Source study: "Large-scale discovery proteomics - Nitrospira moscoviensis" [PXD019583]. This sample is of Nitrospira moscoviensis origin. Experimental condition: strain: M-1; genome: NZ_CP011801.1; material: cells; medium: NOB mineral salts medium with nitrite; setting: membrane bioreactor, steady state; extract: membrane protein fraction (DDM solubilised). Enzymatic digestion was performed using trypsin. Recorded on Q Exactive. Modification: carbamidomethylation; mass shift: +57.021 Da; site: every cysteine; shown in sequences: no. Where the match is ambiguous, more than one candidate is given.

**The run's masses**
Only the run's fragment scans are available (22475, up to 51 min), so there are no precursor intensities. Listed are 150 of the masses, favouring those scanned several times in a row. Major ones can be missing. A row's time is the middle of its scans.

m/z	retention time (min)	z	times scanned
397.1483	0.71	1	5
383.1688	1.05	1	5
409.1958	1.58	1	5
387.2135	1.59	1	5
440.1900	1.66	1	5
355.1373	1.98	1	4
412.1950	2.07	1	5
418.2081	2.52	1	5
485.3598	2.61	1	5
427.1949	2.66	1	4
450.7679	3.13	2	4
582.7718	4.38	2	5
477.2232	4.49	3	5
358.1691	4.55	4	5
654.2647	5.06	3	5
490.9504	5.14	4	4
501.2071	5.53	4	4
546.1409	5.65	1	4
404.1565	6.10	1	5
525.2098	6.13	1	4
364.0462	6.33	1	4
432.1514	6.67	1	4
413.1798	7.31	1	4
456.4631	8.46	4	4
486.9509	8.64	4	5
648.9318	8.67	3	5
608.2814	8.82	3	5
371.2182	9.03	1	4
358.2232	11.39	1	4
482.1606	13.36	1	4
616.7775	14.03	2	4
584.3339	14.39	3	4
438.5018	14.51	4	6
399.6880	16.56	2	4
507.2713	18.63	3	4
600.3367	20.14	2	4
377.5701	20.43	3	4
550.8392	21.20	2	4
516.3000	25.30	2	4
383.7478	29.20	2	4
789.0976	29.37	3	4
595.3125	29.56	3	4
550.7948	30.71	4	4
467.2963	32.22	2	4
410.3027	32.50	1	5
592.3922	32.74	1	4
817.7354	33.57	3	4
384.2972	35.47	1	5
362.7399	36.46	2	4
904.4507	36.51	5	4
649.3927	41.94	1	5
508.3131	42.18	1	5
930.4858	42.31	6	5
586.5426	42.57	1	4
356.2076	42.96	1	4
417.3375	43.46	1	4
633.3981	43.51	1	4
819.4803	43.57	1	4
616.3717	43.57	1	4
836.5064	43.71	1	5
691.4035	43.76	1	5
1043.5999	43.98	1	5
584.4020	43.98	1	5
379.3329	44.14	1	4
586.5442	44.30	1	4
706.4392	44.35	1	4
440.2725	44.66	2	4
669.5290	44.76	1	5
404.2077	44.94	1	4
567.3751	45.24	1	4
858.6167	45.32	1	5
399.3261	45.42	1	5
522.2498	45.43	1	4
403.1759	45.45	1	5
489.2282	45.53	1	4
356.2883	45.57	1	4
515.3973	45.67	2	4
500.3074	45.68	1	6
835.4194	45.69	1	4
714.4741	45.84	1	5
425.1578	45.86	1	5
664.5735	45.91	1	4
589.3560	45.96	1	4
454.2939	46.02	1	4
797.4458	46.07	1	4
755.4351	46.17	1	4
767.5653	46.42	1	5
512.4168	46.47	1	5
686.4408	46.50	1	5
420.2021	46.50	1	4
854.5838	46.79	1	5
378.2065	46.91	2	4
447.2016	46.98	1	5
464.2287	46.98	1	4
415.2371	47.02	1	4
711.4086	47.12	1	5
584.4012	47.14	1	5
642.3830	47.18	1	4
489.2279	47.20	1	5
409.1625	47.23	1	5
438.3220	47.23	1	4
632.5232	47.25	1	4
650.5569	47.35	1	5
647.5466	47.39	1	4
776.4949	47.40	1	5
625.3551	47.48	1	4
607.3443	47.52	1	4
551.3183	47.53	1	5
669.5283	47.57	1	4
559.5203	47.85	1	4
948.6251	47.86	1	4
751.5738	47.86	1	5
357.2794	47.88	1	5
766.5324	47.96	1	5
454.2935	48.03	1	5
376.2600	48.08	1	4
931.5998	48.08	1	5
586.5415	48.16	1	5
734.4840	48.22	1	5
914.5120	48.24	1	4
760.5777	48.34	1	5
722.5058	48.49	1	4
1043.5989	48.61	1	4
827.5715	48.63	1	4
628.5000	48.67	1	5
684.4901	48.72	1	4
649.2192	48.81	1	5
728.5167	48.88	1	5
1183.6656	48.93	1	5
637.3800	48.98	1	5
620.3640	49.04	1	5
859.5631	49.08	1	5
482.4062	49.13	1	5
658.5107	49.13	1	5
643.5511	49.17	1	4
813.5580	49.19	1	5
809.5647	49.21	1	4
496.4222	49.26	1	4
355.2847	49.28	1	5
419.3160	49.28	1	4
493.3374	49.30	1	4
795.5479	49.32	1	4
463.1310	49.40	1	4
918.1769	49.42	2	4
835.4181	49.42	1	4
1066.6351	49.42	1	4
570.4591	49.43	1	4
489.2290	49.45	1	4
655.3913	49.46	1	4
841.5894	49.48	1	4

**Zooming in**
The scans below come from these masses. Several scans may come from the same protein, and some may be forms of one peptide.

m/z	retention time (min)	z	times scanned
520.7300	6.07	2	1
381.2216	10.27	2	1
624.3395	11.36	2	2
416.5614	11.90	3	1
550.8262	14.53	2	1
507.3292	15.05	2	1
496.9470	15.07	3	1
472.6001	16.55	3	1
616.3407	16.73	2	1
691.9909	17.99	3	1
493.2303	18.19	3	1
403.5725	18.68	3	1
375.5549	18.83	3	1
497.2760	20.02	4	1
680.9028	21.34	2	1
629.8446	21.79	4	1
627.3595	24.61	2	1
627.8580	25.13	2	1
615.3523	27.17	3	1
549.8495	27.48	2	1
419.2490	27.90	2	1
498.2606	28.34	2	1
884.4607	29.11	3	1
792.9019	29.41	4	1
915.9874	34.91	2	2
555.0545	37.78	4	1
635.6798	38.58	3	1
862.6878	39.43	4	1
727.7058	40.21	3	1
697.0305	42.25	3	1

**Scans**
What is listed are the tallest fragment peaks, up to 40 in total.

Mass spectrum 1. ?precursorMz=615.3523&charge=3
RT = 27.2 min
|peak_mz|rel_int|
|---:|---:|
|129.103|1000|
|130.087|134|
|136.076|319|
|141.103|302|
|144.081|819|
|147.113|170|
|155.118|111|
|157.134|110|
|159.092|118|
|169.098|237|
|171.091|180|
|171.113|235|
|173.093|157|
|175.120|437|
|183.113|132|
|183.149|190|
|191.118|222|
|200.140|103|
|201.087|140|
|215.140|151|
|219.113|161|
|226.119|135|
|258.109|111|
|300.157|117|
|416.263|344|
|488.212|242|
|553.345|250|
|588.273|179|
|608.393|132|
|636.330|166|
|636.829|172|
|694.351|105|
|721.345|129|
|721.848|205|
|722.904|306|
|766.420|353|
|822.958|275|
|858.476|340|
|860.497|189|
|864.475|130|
Putative IDs:
1. KAISPLEAAIRYDLQR, 90%
Labelled peaks: 136.076 immonium Y, 175.120 y1, 183.113 b2-NH3, 200.140 b2, 416.263 y3, 694.351 y5, 722.904 y12++, 766.420 y13++, 822.958 y14++, 858.476 y15++, 864.475 b9-NH3

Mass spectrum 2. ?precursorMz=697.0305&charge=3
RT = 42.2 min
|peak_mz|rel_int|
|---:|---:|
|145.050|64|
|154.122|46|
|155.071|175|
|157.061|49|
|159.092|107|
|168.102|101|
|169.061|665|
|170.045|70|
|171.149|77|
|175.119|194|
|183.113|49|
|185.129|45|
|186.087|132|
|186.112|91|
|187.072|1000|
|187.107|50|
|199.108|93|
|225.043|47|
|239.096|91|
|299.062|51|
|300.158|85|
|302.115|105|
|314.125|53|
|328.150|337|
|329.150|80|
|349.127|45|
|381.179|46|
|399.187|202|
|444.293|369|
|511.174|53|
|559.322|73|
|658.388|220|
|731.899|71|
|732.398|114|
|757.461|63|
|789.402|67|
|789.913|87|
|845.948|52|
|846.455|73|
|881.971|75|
Putative IDs:
1. [Formyl]-LGEALDWFDRTVVDGIVR, 85%
2. other, 15%
Labelled peaks: 159.092 immonium W, 175.119 y1, 199.108 b2, 300.158 a3, 328.150 b3, 381.179 b4-H2O, 399.187 b4, 444.293 y4, 559.322 y5, 658.388 y6, 731.899 y12++, 732.398 y12++ isotope, 757.461 y7, 789.402 y13++, 845.948 y14++, 846.455 y14++ isotope

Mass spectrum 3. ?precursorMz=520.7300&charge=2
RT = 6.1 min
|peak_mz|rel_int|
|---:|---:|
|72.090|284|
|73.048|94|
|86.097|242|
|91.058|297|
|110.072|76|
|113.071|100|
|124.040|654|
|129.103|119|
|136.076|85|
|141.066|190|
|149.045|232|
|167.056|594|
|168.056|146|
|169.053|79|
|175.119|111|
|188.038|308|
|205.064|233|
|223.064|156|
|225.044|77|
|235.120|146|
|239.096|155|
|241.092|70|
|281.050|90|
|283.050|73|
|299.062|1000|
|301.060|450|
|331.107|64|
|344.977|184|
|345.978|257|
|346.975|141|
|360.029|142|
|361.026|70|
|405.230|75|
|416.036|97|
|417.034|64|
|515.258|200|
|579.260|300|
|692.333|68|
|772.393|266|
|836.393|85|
Putative IDs:
1. GM[Oxidation]GSIGAM[Oxidation]ER, 90%
Labelled peaks: 86.097 immonium L/I, 141.066 b2-CH4SO, 175.119 y1, 205.064 b2, 331.107 b4-H2O, 515.258 y5-CH4SO, 579.260 y5, 692.333 y6, 772.393 y8-CH4SO, 836.393 y8

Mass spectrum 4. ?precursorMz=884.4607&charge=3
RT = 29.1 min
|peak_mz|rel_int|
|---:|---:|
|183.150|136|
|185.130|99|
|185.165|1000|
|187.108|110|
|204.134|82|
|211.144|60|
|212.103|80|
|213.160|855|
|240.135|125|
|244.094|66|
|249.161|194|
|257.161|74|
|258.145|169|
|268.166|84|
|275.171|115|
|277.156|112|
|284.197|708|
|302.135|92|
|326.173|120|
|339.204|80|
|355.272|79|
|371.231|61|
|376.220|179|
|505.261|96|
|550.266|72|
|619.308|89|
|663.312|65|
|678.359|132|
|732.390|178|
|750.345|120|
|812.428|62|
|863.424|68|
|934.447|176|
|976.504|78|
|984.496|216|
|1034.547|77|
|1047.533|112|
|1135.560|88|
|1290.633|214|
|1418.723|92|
Putative IDs:
1. VIAVSVDPLDSHKGWISDINETQK, 99%
Labelled peaks: 183.150 int PL-CO, 185.130 int IA, 185.165 a2, 187.108 int VS, 211.144 int PL, 213.160 b2, 244.094 int NE, 257.161 y2-H2O, 258.145 y2-NH3, 275.171 y2, 284.197 b3, 302.135 int SVD, 326.173 int DPL, 371.231 int IAVS, 376.220 y3, 505.261 y4, 550.266 int PLDSH, 619.308 y5, 678.359 int PLDSHK, 732.390 y6, 934.447 y8, 984.496 y17++, 1047.533 y9, 1290.633 y11, 1418.723 y12

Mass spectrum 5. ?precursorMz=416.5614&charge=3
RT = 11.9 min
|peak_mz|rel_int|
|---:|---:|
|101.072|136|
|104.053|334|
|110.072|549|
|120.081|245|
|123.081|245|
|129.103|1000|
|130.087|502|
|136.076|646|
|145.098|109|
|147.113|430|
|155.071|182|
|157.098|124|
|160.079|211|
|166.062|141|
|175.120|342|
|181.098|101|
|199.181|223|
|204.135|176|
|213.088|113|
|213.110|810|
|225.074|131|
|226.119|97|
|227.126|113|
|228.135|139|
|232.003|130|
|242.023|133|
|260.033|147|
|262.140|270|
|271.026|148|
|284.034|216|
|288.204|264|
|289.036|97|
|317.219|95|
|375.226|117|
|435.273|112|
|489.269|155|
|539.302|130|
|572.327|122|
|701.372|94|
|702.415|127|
Putative IDs:
1. LKEM[Oxidation]QLNLDK, 90%
Labelled peaks: 101.072 immonium Q, 104.053 immonium M, 129.103 y1-H2O, 130.087 y1-NH3, 147.113 y1, 262.140 y2, 375.226 y3, 489.269 y4

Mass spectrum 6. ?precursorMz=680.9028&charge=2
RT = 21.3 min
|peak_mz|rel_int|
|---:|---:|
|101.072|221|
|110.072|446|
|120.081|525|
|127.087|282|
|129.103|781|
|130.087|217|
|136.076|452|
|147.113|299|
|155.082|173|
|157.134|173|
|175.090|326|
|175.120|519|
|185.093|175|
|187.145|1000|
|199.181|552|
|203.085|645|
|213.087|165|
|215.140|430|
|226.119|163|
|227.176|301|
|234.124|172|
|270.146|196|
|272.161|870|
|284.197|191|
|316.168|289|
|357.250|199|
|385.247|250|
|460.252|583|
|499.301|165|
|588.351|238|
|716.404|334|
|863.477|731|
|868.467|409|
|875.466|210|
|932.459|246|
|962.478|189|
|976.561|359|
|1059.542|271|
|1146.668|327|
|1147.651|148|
Putative IDs:
1. TLGLLFQKPSTR, 99%
Labelled peaks: 101.072 immonium Q, 120.081 immonium F, 175.120 y1, 185.093 int PS, 187.145 a2, 199.181 int LL-CO, 215.140 b2, 227.176 int LL, 272.161 b3, 284.197 int LGL, 357.250 a4, 385.247 b4, 460.252 y4, 588.351 y5, 716.404 y6, 863.477 y7, 976.561 y8, 1146.668 y10

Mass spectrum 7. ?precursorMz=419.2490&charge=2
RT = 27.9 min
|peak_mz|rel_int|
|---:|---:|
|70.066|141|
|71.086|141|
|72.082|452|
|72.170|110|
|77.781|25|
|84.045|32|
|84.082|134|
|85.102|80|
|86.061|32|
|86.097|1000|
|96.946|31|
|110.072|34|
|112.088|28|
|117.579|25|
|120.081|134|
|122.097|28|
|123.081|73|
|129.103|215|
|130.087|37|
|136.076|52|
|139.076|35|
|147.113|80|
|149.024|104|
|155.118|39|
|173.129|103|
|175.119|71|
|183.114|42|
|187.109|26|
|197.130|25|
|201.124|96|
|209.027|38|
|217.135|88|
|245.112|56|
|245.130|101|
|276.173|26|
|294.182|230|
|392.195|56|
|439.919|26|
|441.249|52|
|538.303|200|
Putative IDs:
1. LSVPFFK, 99%
Labelled peaks: 70.066 immonium P, 72.082 immonium V, 84.082 immonium K-NH3, 86.097 immonium L/I, 120.081 immonium F, 129.103 y1-H2O, 130.087 y1-NH3, 147.113 y1, 173.129 a2, 183.114 b2-H2O, 187.109 int SV, 197.130 int VP, 201.124 b2, 217.135 int PF-CO, 245.130 int PF, 276.173 y2-H2O, 294.182 y2, 392.195 int PFF, 441.249 y3, 538.303 y4

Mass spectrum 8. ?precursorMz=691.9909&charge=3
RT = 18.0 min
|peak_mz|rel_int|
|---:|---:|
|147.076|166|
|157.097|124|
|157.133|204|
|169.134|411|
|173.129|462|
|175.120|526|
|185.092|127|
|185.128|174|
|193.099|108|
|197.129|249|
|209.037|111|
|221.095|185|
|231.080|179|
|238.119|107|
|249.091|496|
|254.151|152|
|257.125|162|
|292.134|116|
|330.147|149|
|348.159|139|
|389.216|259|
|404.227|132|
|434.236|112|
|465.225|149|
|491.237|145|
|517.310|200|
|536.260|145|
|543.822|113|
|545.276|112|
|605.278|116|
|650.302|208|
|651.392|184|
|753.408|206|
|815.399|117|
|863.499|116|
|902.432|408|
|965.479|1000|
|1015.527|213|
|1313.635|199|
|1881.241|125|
Putative IDs:
1. M[Oxidation]TVGCPVGYQPDQHVVDR, 90%
Labelled peaks: 175.120 y1, 185.092 b2-CH4SO, 221.095 a2, 231.080 b2-H2O, 249.091 b2, 254.151 int PVG, 330.147 b3-H2O, 348.159 b3, 389.216 y3, 545.276 int PVGYQ, 753.408 y6, 965.479 y8, 1313.635 y11

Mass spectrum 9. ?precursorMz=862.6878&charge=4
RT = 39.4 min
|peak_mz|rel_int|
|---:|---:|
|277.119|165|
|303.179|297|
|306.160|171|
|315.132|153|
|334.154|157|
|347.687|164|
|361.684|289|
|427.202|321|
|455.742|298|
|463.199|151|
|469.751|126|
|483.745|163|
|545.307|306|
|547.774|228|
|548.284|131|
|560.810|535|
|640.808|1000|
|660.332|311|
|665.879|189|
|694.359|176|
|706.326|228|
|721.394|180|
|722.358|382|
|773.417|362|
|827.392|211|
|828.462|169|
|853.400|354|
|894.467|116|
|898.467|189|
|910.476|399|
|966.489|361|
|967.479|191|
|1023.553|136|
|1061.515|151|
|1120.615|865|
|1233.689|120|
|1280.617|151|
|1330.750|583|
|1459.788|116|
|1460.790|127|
Putative IDs: unassigned

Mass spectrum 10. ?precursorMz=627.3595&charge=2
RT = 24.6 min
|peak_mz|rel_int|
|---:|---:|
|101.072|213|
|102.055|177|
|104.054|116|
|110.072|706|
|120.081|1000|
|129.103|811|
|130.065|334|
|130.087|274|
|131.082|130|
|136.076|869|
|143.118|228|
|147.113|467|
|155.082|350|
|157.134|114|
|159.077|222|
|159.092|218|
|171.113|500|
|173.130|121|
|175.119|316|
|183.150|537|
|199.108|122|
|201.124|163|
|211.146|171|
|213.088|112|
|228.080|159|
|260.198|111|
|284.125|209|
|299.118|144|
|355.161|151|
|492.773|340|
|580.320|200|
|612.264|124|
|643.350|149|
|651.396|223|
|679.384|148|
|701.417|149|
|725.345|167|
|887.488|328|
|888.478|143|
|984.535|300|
Putative IDs:
1. IGVPGEAGAELLK, 99%
Labelled peaks: 102.055 immonium E, 129.103 y1-H2O, 130.087 y1-NH3, 143.118 a2, 147.113 y1, 171.113 b2, 260.198 y2, 284.125 int PGE, 355.161 int PGEA, 492.773 y10++, 701.417 y7, 887.488 y9, 984.535 y10

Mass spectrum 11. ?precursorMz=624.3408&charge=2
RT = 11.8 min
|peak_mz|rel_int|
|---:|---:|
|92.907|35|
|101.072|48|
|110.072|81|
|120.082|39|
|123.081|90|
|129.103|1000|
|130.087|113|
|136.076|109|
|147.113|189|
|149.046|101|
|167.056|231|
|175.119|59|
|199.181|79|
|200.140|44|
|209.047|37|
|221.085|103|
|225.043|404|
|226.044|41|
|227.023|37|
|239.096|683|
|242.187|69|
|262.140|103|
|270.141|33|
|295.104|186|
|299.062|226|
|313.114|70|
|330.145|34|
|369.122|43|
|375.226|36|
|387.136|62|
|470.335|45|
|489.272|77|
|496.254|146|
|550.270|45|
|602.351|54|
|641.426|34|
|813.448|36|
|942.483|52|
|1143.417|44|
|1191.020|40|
Same neutral mass as scan 5, at another charge and at about the same time. Recurring here: scan 5's y1, y2, y3 and y4.
Putative IDs:
1. LKEM[Oxidation]QLNLDK, 90%
Labelled peaks: 101.072 immonium Q, 129.103 y1-H2O, 130.087 y1-NH3, 147.113 y1, 242.187 b2, 262.140 y2, 375.226 y3, 489.272 y4, 602.351 y5, 813.448 y7-CH4SO

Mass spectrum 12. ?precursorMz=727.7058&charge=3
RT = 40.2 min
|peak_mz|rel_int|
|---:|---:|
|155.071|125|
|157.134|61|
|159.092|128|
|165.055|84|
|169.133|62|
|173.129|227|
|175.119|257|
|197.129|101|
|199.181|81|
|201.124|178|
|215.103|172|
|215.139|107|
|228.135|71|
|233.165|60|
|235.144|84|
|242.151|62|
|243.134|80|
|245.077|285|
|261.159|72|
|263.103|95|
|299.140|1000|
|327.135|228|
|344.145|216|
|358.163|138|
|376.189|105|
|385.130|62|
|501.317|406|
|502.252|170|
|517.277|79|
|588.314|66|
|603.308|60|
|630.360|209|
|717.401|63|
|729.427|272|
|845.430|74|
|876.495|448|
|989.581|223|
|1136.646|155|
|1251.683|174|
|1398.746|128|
Putative IDs:
1. YYVDELFDFLFVEPTKR, 99%
Labelled peaks: 175.119 y1, 215.103 int VD, 215.139 int EL-CO, 233.165 int LF-CO, 243.134 int EL, 245.077 int DE, 261.159 int LF, 263.103 int FD, 299.140 a2, 327.135 b2, 344.145 int VDE, 358.163 int DEL, 376.189 int LFD, 501.317 y4, 630.360 y5, 729.427 y6, 876.495 y7, 989.581 y8, 1136.646 y9, 1251.683 y10, 1398.746 y11

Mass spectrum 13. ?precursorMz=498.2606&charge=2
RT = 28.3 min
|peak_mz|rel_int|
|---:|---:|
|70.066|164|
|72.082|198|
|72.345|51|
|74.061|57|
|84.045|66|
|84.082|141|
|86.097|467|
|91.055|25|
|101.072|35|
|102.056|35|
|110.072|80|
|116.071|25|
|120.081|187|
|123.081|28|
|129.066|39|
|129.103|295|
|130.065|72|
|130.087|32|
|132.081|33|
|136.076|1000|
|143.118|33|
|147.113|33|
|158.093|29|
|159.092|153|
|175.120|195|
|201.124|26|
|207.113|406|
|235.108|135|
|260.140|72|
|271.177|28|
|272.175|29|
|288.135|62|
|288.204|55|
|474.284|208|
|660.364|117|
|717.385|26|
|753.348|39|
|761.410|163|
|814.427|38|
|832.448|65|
Putative IDs:
1. YATWWIR, 99%
Labelled peaks: 74.061 immonium T, 86.097 immonium L/I, 136.076 immonium Y, 158.093 y1-NH3, 159.092 immonium W, 175.120 y1, 207.113 a2, 235.108 b2, 260.140 int TW-CO, 271.177 y2-NH3, 288.135 int TW, 288.204 y2, 474.284 y3, 660.364 y4, 761.410 y5, 832.448 y6

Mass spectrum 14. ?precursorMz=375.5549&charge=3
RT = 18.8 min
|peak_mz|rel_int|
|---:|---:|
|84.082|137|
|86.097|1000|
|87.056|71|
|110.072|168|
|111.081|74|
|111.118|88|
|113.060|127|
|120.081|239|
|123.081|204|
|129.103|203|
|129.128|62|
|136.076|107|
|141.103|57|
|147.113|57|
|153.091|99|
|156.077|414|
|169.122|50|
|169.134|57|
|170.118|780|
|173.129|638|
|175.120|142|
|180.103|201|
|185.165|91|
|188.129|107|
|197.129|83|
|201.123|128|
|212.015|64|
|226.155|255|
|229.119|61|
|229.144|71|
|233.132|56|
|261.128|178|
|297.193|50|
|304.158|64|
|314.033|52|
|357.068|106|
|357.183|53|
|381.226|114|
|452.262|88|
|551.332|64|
Putative IDs:
1. SLIM[Oxidation]IVAPKH, 99%
Labelled peaks: 84.082 immonium K-NH3, 86.097 immonium L/I, 110.072 immonium H, 156.077 y1, 173.129 a2, 201.123 b2, 297.193 int APK, 381.226 y3, 452.262 y4, 551.332 y5

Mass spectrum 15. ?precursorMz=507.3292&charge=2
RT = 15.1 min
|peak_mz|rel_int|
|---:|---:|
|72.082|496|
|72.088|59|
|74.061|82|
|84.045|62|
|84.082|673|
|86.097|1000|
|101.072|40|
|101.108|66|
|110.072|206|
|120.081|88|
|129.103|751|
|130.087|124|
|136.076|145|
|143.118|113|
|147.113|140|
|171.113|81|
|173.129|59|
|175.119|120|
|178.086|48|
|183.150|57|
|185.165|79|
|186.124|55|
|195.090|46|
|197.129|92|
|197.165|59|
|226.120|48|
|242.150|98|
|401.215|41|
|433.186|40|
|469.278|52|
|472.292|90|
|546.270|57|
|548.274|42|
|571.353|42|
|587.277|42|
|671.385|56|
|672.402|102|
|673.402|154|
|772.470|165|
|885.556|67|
Putative IDs:
1. KLVGILTNR, 99%
Labelled peaks: 72.082 immonium V, 74.061 immonium T, 84.082 immonium K-NH3, 86.097 immonium L/I, 101.108 a1, 175.119 y1, 673.402 y6, 772.470 y7, 885.556 y8

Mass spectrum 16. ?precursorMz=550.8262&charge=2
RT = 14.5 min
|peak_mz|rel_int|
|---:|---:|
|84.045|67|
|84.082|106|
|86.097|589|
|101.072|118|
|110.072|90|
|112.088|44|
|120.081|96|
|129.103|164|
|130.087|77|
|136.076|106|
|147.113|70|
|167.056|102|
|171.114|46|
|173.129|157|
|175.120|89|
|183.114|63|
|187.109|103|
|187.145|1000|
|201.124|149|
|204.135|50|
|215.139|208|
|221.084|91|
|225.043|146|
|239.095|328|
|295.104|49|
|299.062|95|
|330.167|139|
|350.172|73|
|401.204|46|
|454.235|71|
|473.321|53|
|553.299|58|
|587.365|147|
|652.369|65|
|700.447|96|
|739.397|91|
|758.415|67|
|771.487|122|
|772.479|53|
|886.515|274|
Putative IDs:
1. TLDALNAVRK, 99%
Labelled peaks: 84.082 immonium K-NH3, 86.097 immonium L/I, 112.088 immonium R-NH3, 129.103 y1-H2O, 130.087 y1-NH3, 147.113 y1, 171.114 int AV, 187.145 a2, 215.139 b2, 330.167 b3, 401.204 b4, 473.321 y4, 587.365 y5, 700.447 y6, 771.487 y7, 886.515 y8

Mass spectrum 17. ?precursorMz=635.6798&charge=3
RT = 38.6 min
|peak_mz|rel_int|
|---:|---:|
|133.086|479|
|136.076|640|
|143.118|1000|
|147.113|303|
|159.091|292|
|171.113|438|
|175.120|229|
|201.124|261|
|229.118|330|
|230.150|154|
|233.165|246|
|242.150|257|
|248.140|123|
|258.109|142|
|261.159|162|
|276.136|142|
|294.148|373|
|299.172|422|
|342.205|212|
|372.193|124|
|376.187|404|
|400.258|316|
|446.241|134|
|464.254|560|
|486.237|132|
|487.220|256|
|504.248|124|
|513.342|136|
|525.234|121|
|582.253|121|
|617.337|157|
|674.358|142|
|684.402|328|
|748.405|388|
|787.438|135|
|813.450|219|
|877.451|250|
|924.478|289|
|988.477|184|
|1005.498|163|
Putative IDs:
1. GLQFLDLIQEGNIGLM[Oxidation]K, 99%
Labelled peaks: 143.118 a2, 147.113 y1, 171.113 b2, 201.124 int LD-CO, 229.118 int LD, 230.150 y2-CH4SO, 233.165 int FL-CO, 242.150 int LQ, 248.140 int QF-CO, 258.109 int QE, 261.159 int FL, 276.136 int QF, 294.148 y2, 299.172 b3, 342.205 int LDL, 376.187 int FLD, 400.258 y4-CH4SO, 446.241 b4, 464.254 y4, 504.248 int QFLD, 513.342 y5-CH4SO, 674.358 b6, 684.402 y7-CH4SO, 748.405 y7, 787.438 b7, 813.450 y8-CH4SO, 877.451 y8, 988.477 y9-NH3, 1005.498 y9

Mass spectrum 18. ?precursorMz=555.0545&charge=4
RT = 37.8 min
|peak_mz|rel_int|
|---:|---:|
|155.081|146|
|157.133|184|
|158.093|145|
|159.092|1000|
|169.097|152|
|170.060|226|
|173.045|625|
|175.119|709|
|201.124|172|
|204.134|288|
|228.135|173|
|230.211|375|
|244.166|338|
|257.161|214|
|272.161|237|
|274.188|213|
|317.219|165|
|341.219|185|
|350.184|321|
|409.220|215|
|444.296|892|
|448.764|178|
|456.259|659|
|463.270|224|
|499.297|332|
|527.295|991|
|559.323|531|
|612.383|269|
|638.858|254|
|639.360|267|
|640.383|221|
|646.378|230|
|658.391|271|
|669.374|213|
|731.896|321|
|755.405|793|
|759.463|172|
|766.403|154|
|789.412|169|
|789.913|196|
Against scan 2, this peptide measures about 128.12 Da heavier. Recurring here: scan 2's y1, y4, y5, y6, y12++ and y13++. Shifted by that mass: that scan's b3 to 456.259 (b4 here), b4 to 527.295 (b5 here).
Putative IDs:
1. RLGEALDWFDRTVVDGIVR, 90%
Labelled peaks: 158.093 y1-NH3, 159.092 immonium W, 175.119 y1, 201.124 int TV, 257.161 y2-NH3, 274.188 y2, 444.296 y4, 456.259 b4, 499.297 y9-NH3++, 527.295 b5, 559.323 y5, 612.383 a6, 638.858 y11++, 639.360 y11++ isotope, 640.383 b6, 658.391 y6, 731.896 y12++, 755.405 b7, 789.412 y13++, 789.913 y13++ isotope

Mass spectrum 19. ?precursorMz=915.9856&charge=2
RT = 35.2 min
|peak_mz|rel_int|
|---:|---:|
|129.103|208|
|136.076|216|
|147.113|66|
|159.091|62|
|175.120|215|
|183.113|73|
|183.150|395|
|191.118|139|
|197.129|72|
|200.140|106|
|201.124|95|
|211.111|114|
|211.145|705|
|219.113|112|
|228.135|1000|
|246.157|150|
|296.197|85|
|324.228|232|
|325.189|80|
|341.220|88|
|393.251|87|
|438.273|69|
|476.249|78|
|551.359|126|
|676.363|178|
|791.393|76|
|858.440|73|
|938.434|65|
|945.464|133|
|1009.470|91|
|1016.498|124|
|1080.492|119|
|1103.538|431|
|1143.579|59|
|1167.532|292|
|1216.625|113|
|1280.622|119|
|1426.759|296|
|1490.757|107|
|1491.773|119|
Putative IDs:
1. INIPLISAAM[Oxidation]DTVTEAR, 99%
Labelled peaks: 175.120 y1, 183.113 int IS-H2O, 183.150 int IP-CO, 200.140 a2, 201.124 int IS, 211.111 b2-NH3, 211.145 int IP, 228.135 b2, 246.157 y2, 324.228 int IPL, 325.189 int NIP, 341.220 b3, 438.273 b4, 476.249 y4, 551.359 b5, 676.363 y6, 791.393 y7, 938.434 y8, 945.464 y9-CH4SO, 1009.470 y9, 1103.538 y11-CH4SO, 1167.532 y11, 1216.625 y12-CH4SO, 1280.622 y12, 1426.759 y14-CH4SO, 1490.757 y14, 1491.773 y14 isotope

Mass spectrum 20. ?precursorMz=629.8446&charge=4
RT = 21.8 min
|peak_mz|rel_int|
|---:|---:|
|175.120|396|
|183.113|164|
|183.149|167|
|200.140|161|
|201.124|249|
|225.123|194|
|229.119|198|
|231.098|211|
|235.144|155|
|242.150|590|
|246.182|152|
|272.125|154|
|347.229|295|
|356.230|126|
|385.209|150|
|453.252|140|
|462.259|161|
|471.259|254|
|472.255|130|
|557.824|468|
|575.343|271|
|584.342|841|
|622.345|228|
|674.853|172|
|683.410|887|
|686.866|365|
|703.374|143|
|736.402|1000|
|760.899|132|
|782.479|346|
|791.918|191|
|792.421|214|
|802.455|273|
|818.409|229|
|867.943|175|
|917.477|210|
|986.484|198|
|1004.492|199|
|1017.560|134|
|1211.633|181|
Putative IDs:
1. KAGVDLVVVDTAHGHSQQVLDTVK, 99%
Labelled peaks: 183.113 b2-NH3, 200.140 b2, 201.124 int TV, 229.119 int DL, 246.182 y2, 272.125 int GVD, 347.229 y3, 356.230 b4, 385.209 int GVDL, 462.259 y4, 471.259 b5, 575.343 y5, 584.342 b6, 674.853 y12++, 683.410 b7, 760.899 y14++, 782.479 b8, 818.409 y15++, 867.943 y16++, 917.477 y17++, 1017.560 y9, 1211.633 y11

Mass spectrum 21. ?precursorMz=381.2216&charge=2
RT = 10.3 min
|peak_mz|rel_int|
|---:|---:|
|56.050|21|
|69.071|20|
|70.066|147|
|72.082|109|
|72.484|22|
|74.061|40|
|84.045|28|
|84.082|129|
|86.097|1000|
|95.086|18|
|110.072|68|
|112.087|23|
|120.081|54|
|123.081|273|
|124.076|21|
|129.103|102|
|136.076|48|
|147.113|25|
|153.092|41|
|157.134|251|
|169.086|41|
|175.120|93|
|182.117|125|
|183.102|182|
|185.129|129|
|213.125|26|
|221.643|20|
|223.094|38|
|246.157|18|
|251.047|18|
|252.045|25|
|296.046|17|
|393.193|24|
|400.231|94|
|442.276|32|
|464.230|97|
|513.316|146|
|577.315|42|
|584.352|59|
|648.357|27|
Putative IDs:
1. LAIAM[Oxidation]AR, 99%
Labelled peaks: 86.097 immonium L/I, 112.087 immonium R-NH3, 157.134 a2, 175.120 y1, 185.129 b2, 246.157 y2, 393.193 y3, 400.231 y4-CH4SO, 464.230 y4, 513.316 y5-CH4SO, 577.315 y5, 584.352 y6-CH4SO, 648.357 y6

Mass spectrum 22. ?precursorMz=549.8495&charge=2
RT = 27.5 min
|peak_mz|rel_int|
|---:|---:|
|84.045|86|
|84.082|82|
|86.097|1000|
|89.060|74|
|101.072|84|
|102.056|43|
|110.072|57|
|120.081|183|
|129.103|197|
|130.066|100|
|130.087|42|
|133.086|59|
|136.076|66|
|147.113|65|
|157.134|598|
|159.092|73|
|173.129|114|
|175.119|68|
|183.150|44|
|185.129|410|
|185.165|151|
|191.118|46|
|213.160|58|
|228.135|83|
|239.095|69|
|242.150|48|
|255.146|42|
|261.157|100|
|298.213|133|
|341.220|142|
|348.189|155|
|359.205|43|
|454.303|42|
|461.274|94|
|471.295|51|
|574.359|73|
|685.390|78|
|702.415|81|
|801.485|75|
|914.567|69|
Putative IDs:
1. AILVQLLSNK, 99%
Labelled peaks: 84.045 immonium Q-NH3, 84.082 immonium K-NH3, 86.097 immonium L/I, 101.072 immonium Q, 129.103 y1-H2O, 130.087 y1-NH3, 147.113 y1, 157.134 a2, 185.129 b2, 185.165 int LV-CO, 213.160 int LV, 228.135 int VQ, 242.150 int QL, 261.157 y2, 298.213 b3, 341.220 int LVQ, 348.189 y3, 454.303 int ILVQ, 461.274 y4, 574.359 y5, 685.390 y6-NH3, 702.415 y6, 801.485 y7, 914.567 y8

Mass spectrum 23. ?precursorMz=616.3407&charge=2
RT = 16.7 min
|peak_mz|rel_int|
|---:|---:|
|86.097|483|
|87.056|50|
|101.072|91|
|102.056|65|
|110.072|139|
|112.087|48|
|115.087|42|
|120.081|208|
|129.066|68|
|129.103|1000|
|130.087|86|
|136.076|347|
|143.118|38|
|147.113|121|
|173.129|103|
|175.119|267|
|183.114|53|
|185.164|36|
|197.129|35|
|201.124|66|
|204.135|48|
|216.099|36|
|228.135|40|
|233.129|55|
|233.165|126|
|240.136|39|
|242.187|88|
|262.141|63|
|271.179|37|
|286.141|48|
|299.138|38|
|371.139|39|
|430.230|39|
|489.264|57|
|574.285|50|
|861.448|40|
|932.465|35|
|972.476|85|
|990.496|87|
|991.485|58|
Relative to scan 5, the neutral mass is about 16.00 Da lighter. The peaks in common include that scan's y1, y2 and y4.
Putative IDs:
1. LKEMQLNLDK, 99%
Labelled peaks: 86.097 immonium L/I, 87.056 immonium N, 101.072 immonium Q, 102.056 immonium E, 129.103 y1-H2O, 130.087 y1-NH3, 147.113 y1, 242.187 b2, 262.141 y2, 489.264 y4, 861.448 y7, 972.476 y8-H2O, 990.496 y8

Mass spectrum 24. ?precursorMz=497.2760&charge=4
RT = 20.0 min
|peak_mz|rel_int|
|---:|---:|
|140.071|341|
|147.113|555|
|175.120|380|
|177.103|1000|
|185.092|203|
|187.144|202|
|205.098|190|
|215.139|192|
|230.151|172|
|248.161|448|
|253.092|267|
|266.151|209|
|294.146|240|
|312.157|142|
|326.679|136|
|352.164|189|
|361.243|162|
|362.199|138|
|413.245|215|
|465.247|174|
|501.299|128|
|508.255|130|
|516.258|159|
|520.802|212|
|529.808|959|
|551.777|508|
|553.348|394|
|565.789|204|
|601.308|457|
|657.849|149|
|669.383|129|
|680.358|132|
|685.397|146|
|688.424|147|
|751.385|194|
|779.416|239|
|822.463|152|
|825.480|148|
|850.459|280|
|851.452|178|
Putative IDs:
1. [Gln->pyro-Glu]-QTVAGLRESHVHDVIITK, 90%
Labelled peaks: 147.113 y1, 185.092 a2, 230.151 y2-H2O, 248.161 y2, 294.146 b3-H2O, 312.157 b3, 352.164 int VHD, 361.243 y3, 413.245 y7++, 465.247 int HDVI, 688.424 y6, 825.480 y7

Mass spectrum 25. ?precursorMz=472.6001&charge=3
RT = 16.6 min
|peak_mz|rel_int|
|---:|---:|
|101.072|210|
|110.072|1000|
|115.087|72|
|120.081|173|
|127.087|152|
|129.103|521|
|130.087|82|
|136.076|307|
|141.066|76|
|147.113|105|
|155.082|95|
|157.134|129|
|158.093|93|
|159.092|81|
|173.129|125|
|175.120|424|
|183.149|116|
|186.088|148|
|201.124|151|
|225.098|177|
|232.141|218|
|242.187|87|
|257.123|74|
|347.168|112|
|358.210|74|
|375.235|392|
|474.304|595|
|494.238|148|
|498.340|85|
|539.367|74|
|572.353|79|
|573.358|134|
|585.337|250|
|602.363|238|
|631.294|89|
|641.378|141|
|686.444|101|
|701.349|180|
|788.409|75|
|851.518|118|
Putative IDs:
1. LKQSEDLQVSLR, 98%
Labelled peaks: 101.072 immonium Q, 158.093 y1-NH3, 175.120 y1, 242.187 b2, 358.210 y3-NH3, 375.235 y3, 474.304 y4, 585.337 y5-NH3, 602.363 y5, 701.349 b6

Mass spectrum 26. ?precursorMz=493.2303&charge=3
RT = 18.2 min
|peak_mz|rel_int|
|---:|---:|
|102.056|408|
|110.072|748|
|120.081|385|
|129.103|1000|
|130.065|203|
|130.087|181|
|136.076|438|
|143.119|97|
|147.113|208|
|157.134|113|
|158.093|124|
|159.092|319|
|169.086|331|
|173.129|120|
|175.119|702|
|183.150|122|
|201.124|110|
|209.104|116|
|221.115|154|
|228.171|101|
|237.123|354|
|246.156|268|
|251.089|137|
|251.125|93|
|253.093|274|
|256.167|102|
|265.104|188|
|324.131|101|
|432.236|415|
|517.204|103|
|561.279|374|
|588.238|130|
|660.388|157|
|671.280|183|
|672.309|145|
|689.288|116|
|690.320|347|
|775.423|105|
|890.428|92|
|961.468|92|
Putative IDs:
1. TYDHATVEEWAR, 99%
Labelled peaks: 102.056 immonium E, 110.072 immonium H, 136.076 immonium Y, 158.093 y1-NH3, 159.092 immonium W, 173.129 int TV-CO, 175.119 y1, 201.124 int TV, 209.104 int HA, 237.123 a2, 246.156 y2, 253.093 int DH, 324.131 int DHA, 432.236 y3, 517.204 b4, 561.279 y4, 588.238 b5, 671.280 b6-H2O, 672.309 y5-H2O, 689.288 b6, 690.320 y5, 890.428 y7, 961.468 y8

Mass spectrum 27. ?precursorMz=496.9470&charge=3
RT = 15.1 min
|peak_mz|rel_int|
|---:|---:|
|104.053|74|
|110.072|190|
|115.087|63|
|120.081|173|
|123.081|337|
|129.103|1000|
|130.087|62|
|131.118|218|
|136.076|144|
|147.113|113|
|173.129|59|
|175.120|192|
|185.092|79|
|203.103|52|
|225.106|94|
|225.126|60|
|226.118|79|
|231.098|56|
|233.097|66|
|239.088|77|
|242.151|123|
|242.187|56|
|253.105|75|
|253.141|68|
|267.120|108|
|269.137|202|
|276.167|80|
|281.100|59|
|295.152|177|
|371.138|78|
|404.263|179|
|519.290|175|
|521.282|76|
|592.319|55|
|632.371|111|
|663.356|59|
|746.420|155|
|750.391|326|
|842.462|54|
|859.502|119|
Compared with scan 23, the neutral mass is about 257.15 Da heavier. Shared peaks include that scan's b2. Moved by the same mass: scan 23's y1 to 404.263 (y3 here), y2 to 519.290 (y4 here), y4 to 746.420 (y6 here).
Putative IDs:
1. LKEMQLNLDKTR, 99%
Labelled peaks: 104.053 immonium M, 175.120 y1, 242.187 b2, 276.167 y2, 404.263 y3, 519.290 y4, 632.371 y5, 746.420 y6, 859.502 y7

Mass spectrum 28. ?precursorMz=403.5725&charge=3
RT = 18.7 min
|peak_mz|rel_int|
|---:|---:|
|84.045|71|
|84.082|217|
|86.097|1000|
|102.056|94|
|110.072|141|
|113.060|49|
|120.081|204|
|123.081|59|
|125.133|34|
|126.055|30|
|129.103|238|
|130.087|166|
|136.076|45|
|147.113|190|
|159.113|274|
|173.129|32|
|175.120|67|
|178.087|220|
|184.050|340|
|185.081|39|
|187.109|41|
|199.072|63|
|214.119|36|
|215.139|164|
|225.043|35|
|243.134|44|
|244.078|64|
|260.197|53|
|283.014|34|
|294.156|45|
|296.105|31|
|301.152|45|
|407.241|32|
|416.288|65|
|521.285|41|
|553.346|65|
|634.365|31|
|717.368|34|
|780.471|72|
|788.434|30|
Putative IDs:
1. IESVNLHGVLK, 99%
Labelled peaks: 84.045 immonium E-H2O, 84.082 immonium K-NH3, 86.097 immonium L/I, 102.056 immonium E, 110.072 immonium H, 129.103 y1-H2O, 130.087 y1-NH3, 147.113 y1, 159.113 int SV-CO, 187.109 int SV, 214.119 int VN, 215.139 a2, 243.134 b2, 260.197 y2, 294.156 int HGV, 301.152 int SVN, 407.241 int LHGV, 416.288 y4, 553.346 y5, 780.471 y7

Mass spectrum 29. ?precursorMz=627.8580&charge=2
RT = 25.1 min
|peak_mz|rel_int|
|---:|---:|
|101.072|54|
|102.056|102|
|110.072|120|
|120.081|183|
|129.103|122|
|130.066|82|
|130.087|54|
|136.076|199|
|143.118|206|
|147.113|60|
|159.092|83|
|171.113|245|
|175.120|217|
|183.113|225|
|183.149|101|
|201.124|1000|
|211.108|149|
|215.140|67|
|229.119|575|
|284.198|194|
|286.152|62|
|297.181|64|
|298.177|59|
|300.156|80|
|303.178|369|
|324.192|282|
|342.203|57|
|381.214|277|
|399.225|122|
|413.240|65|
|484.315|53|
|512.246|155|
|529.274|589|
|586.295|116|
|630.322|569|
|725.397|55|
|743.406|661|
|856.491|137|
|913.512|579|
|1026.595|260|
Putative IDs:
1. EVLGLLTPEQR, 99%
Labelled peaks: 101.072 immonium Q, 102.056 a1, 143.118 int LG-CO, 171.113 int LG, 175.120 y1, 201.124 a2, 211.108 b2-H2O, 215.140 int LT, 229.119 b2, 284.198 int LGL, 286.152 y2-NH3, 303.178 y2, 324.192 b3-H2O, 342.203 b3, 381.214 b4-H2O, 399.225 b4, 512.246 y4-NH3, 529.274 y4, 630.322 y5, 725.397 y6-H2O, 743.406 y6, 856.491 y7, 913.512 y8, 1026.595 y9

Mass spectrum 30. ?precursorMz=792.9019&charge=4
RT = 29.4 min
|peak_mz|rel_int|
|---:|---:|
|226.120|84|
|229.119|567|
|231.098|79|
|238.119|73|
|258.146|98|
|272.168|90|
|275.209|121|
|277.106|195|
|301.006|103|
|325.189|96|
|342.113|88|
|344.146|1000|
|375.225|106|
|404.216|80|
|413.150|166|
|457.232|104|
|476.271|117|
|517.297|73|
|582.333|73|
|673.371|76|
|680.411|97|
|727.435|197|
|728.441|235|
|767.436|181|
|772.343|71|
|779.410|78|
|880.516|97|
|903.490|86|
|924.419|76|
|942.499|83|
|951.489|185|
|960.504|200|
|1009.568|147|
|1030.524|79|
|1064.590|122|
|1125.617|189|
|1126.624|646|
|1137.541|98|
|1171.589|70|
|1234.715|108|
Putative IDs:
1. IAREPISLETPIGEEEDSHLGDFIEDKK with an M+1 precursor, 90%
Labelled peaks: 275.209 y2, 375.225 b7-H2O++, 680.411 b6, 767.436 b7, 880.516 b8, 924.419 y16++, 951.489 y8, 1009.568 b9

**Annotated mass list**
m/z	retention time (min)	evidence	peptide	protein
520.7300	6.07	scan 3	GM[Oxidation]GSIGAM[Oxidation]ER	guaB
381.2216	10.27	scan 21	LAIAM[Oxidation]AR	guaB
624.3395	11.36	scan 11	LKEM[Oxidation]QLNLDK	Periplasmic heavy metal sensor (A0A0K2GH25)
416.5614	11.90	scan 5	LKEM[Oxidation]QLNLDK	Periplasmic heavy metal sensor (A0A0K2GH25)
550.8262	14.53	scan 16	TLDALNAVRK	rpoD
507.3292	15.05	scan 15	KLVGILTNR	guaB
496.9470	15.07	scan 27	LKEMQLNLDKTR	Periplasmic heavy metal sensor (A0A0K2GH25)
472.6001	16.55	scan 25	LKQSEDLQVSLR	Periplasmic heavy metal sensor (A0A0K2GH25)
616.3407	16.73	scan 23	LKEMQLNLDK	Periplasmic heavy metal sensor (A0A0K2GH25)
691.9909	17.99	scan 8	M[Oxidation]TVGCPVGYQPDQHVVDR	argF
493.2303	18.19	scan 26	TYDHATVEEWAR	argF
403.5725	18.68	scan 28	IESVNLHGVLK	rpoD
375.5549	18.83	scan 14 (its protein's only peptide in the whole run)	SLIM[Oxidation]IVAPKH	infC (rests on one peptide)
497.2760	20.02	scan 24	[Gln->pyro-Glu]-QTVAGLRESHVHDVIITK	guaB
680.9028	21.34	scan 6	TLGLLFQKPSTR	argF
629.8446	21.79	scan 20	KAGVDLVVVDTAHGHSQQVLDTVK	guaB
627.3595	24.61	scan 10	IGVPGEAGAELLK	rpoD
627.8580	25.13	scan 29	EVLGLLTPEQR	Periplasmic heavy metal sensor (A0A0K2GH25)
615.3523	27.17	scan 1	KAISPLEAAIRYDLQR	rpoD
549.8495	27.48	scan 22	AILVQLLSNK	argF
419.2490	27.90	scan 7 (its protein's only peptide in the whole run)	LSVPFFK	mraY (rests on one peptide)
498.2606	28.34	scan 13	YATWWIR	rpoD
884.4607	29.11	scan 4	VIAVSVDPLDSHKGWISDINETQK	bcp3
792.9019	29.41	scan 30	IAREPISLETPIGEEEDSHLGDFIEDKK with an M+1 precursor	rpoD
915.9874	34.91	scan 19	INIPLISAAM[Oxidation]DTVTEAR	guaB
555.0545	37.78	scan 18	RLGEALDWFDRTVVDGIVR	nuoL
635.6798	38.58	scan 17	GLQFLDLIQEGNIGLM[Oxidation]K	rpoD
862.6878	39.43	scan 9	not assigned	-
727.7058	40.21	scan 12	YYVDELFDFLFVEPTKR	nuoL
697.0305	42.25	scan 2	[Formyl]-LGEALDWFDRTVVDGIVR	nuoL

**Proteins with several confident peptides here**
- Scans 1, 10, 13, 16, 17, 28 and 30: 7 peptides of RNA polymerase sigma factor SigA (rpoD, A0A0K2G9K6). These scans cover residues 198-207, 247-257, 285-297, 389-405, 421-427 and 491-533 of its 605 residues.
- Scans 2, 12 and 18: 3 peptides of NADH-quinone oxidoreductase, membrane subunit L (nuoL, A0A0K2G6W3). These scans cover residues 552-586 of its 657 residues.
- Scans 3, 15, 19, 20, 21 and 24: 6 peptides of Inosine-5'-monophosphate dehydrogenase (guaB, A0A0K2G9X3). These scans cover residues 41-64, 129-137, 238-261, 386-395 and 461-478 of its 488 residues.
- Scans 5, 11, 23, 25, 27 and 29: 4 peptides of Periplasmic heavy metal sensor (NITMOv2_3763, A0A0K2GH25). These scans cover residues 82-93, 125-136 and 145-155 of its 210 residues.
- Scans 6, 8, 22 and 26: 4 peptides of Ornithine carbamoyltransferase (argF, A0A0K2G776). These scans cover residues 56-67, 117-128, 190-207 and 312-321 of its 325 residues.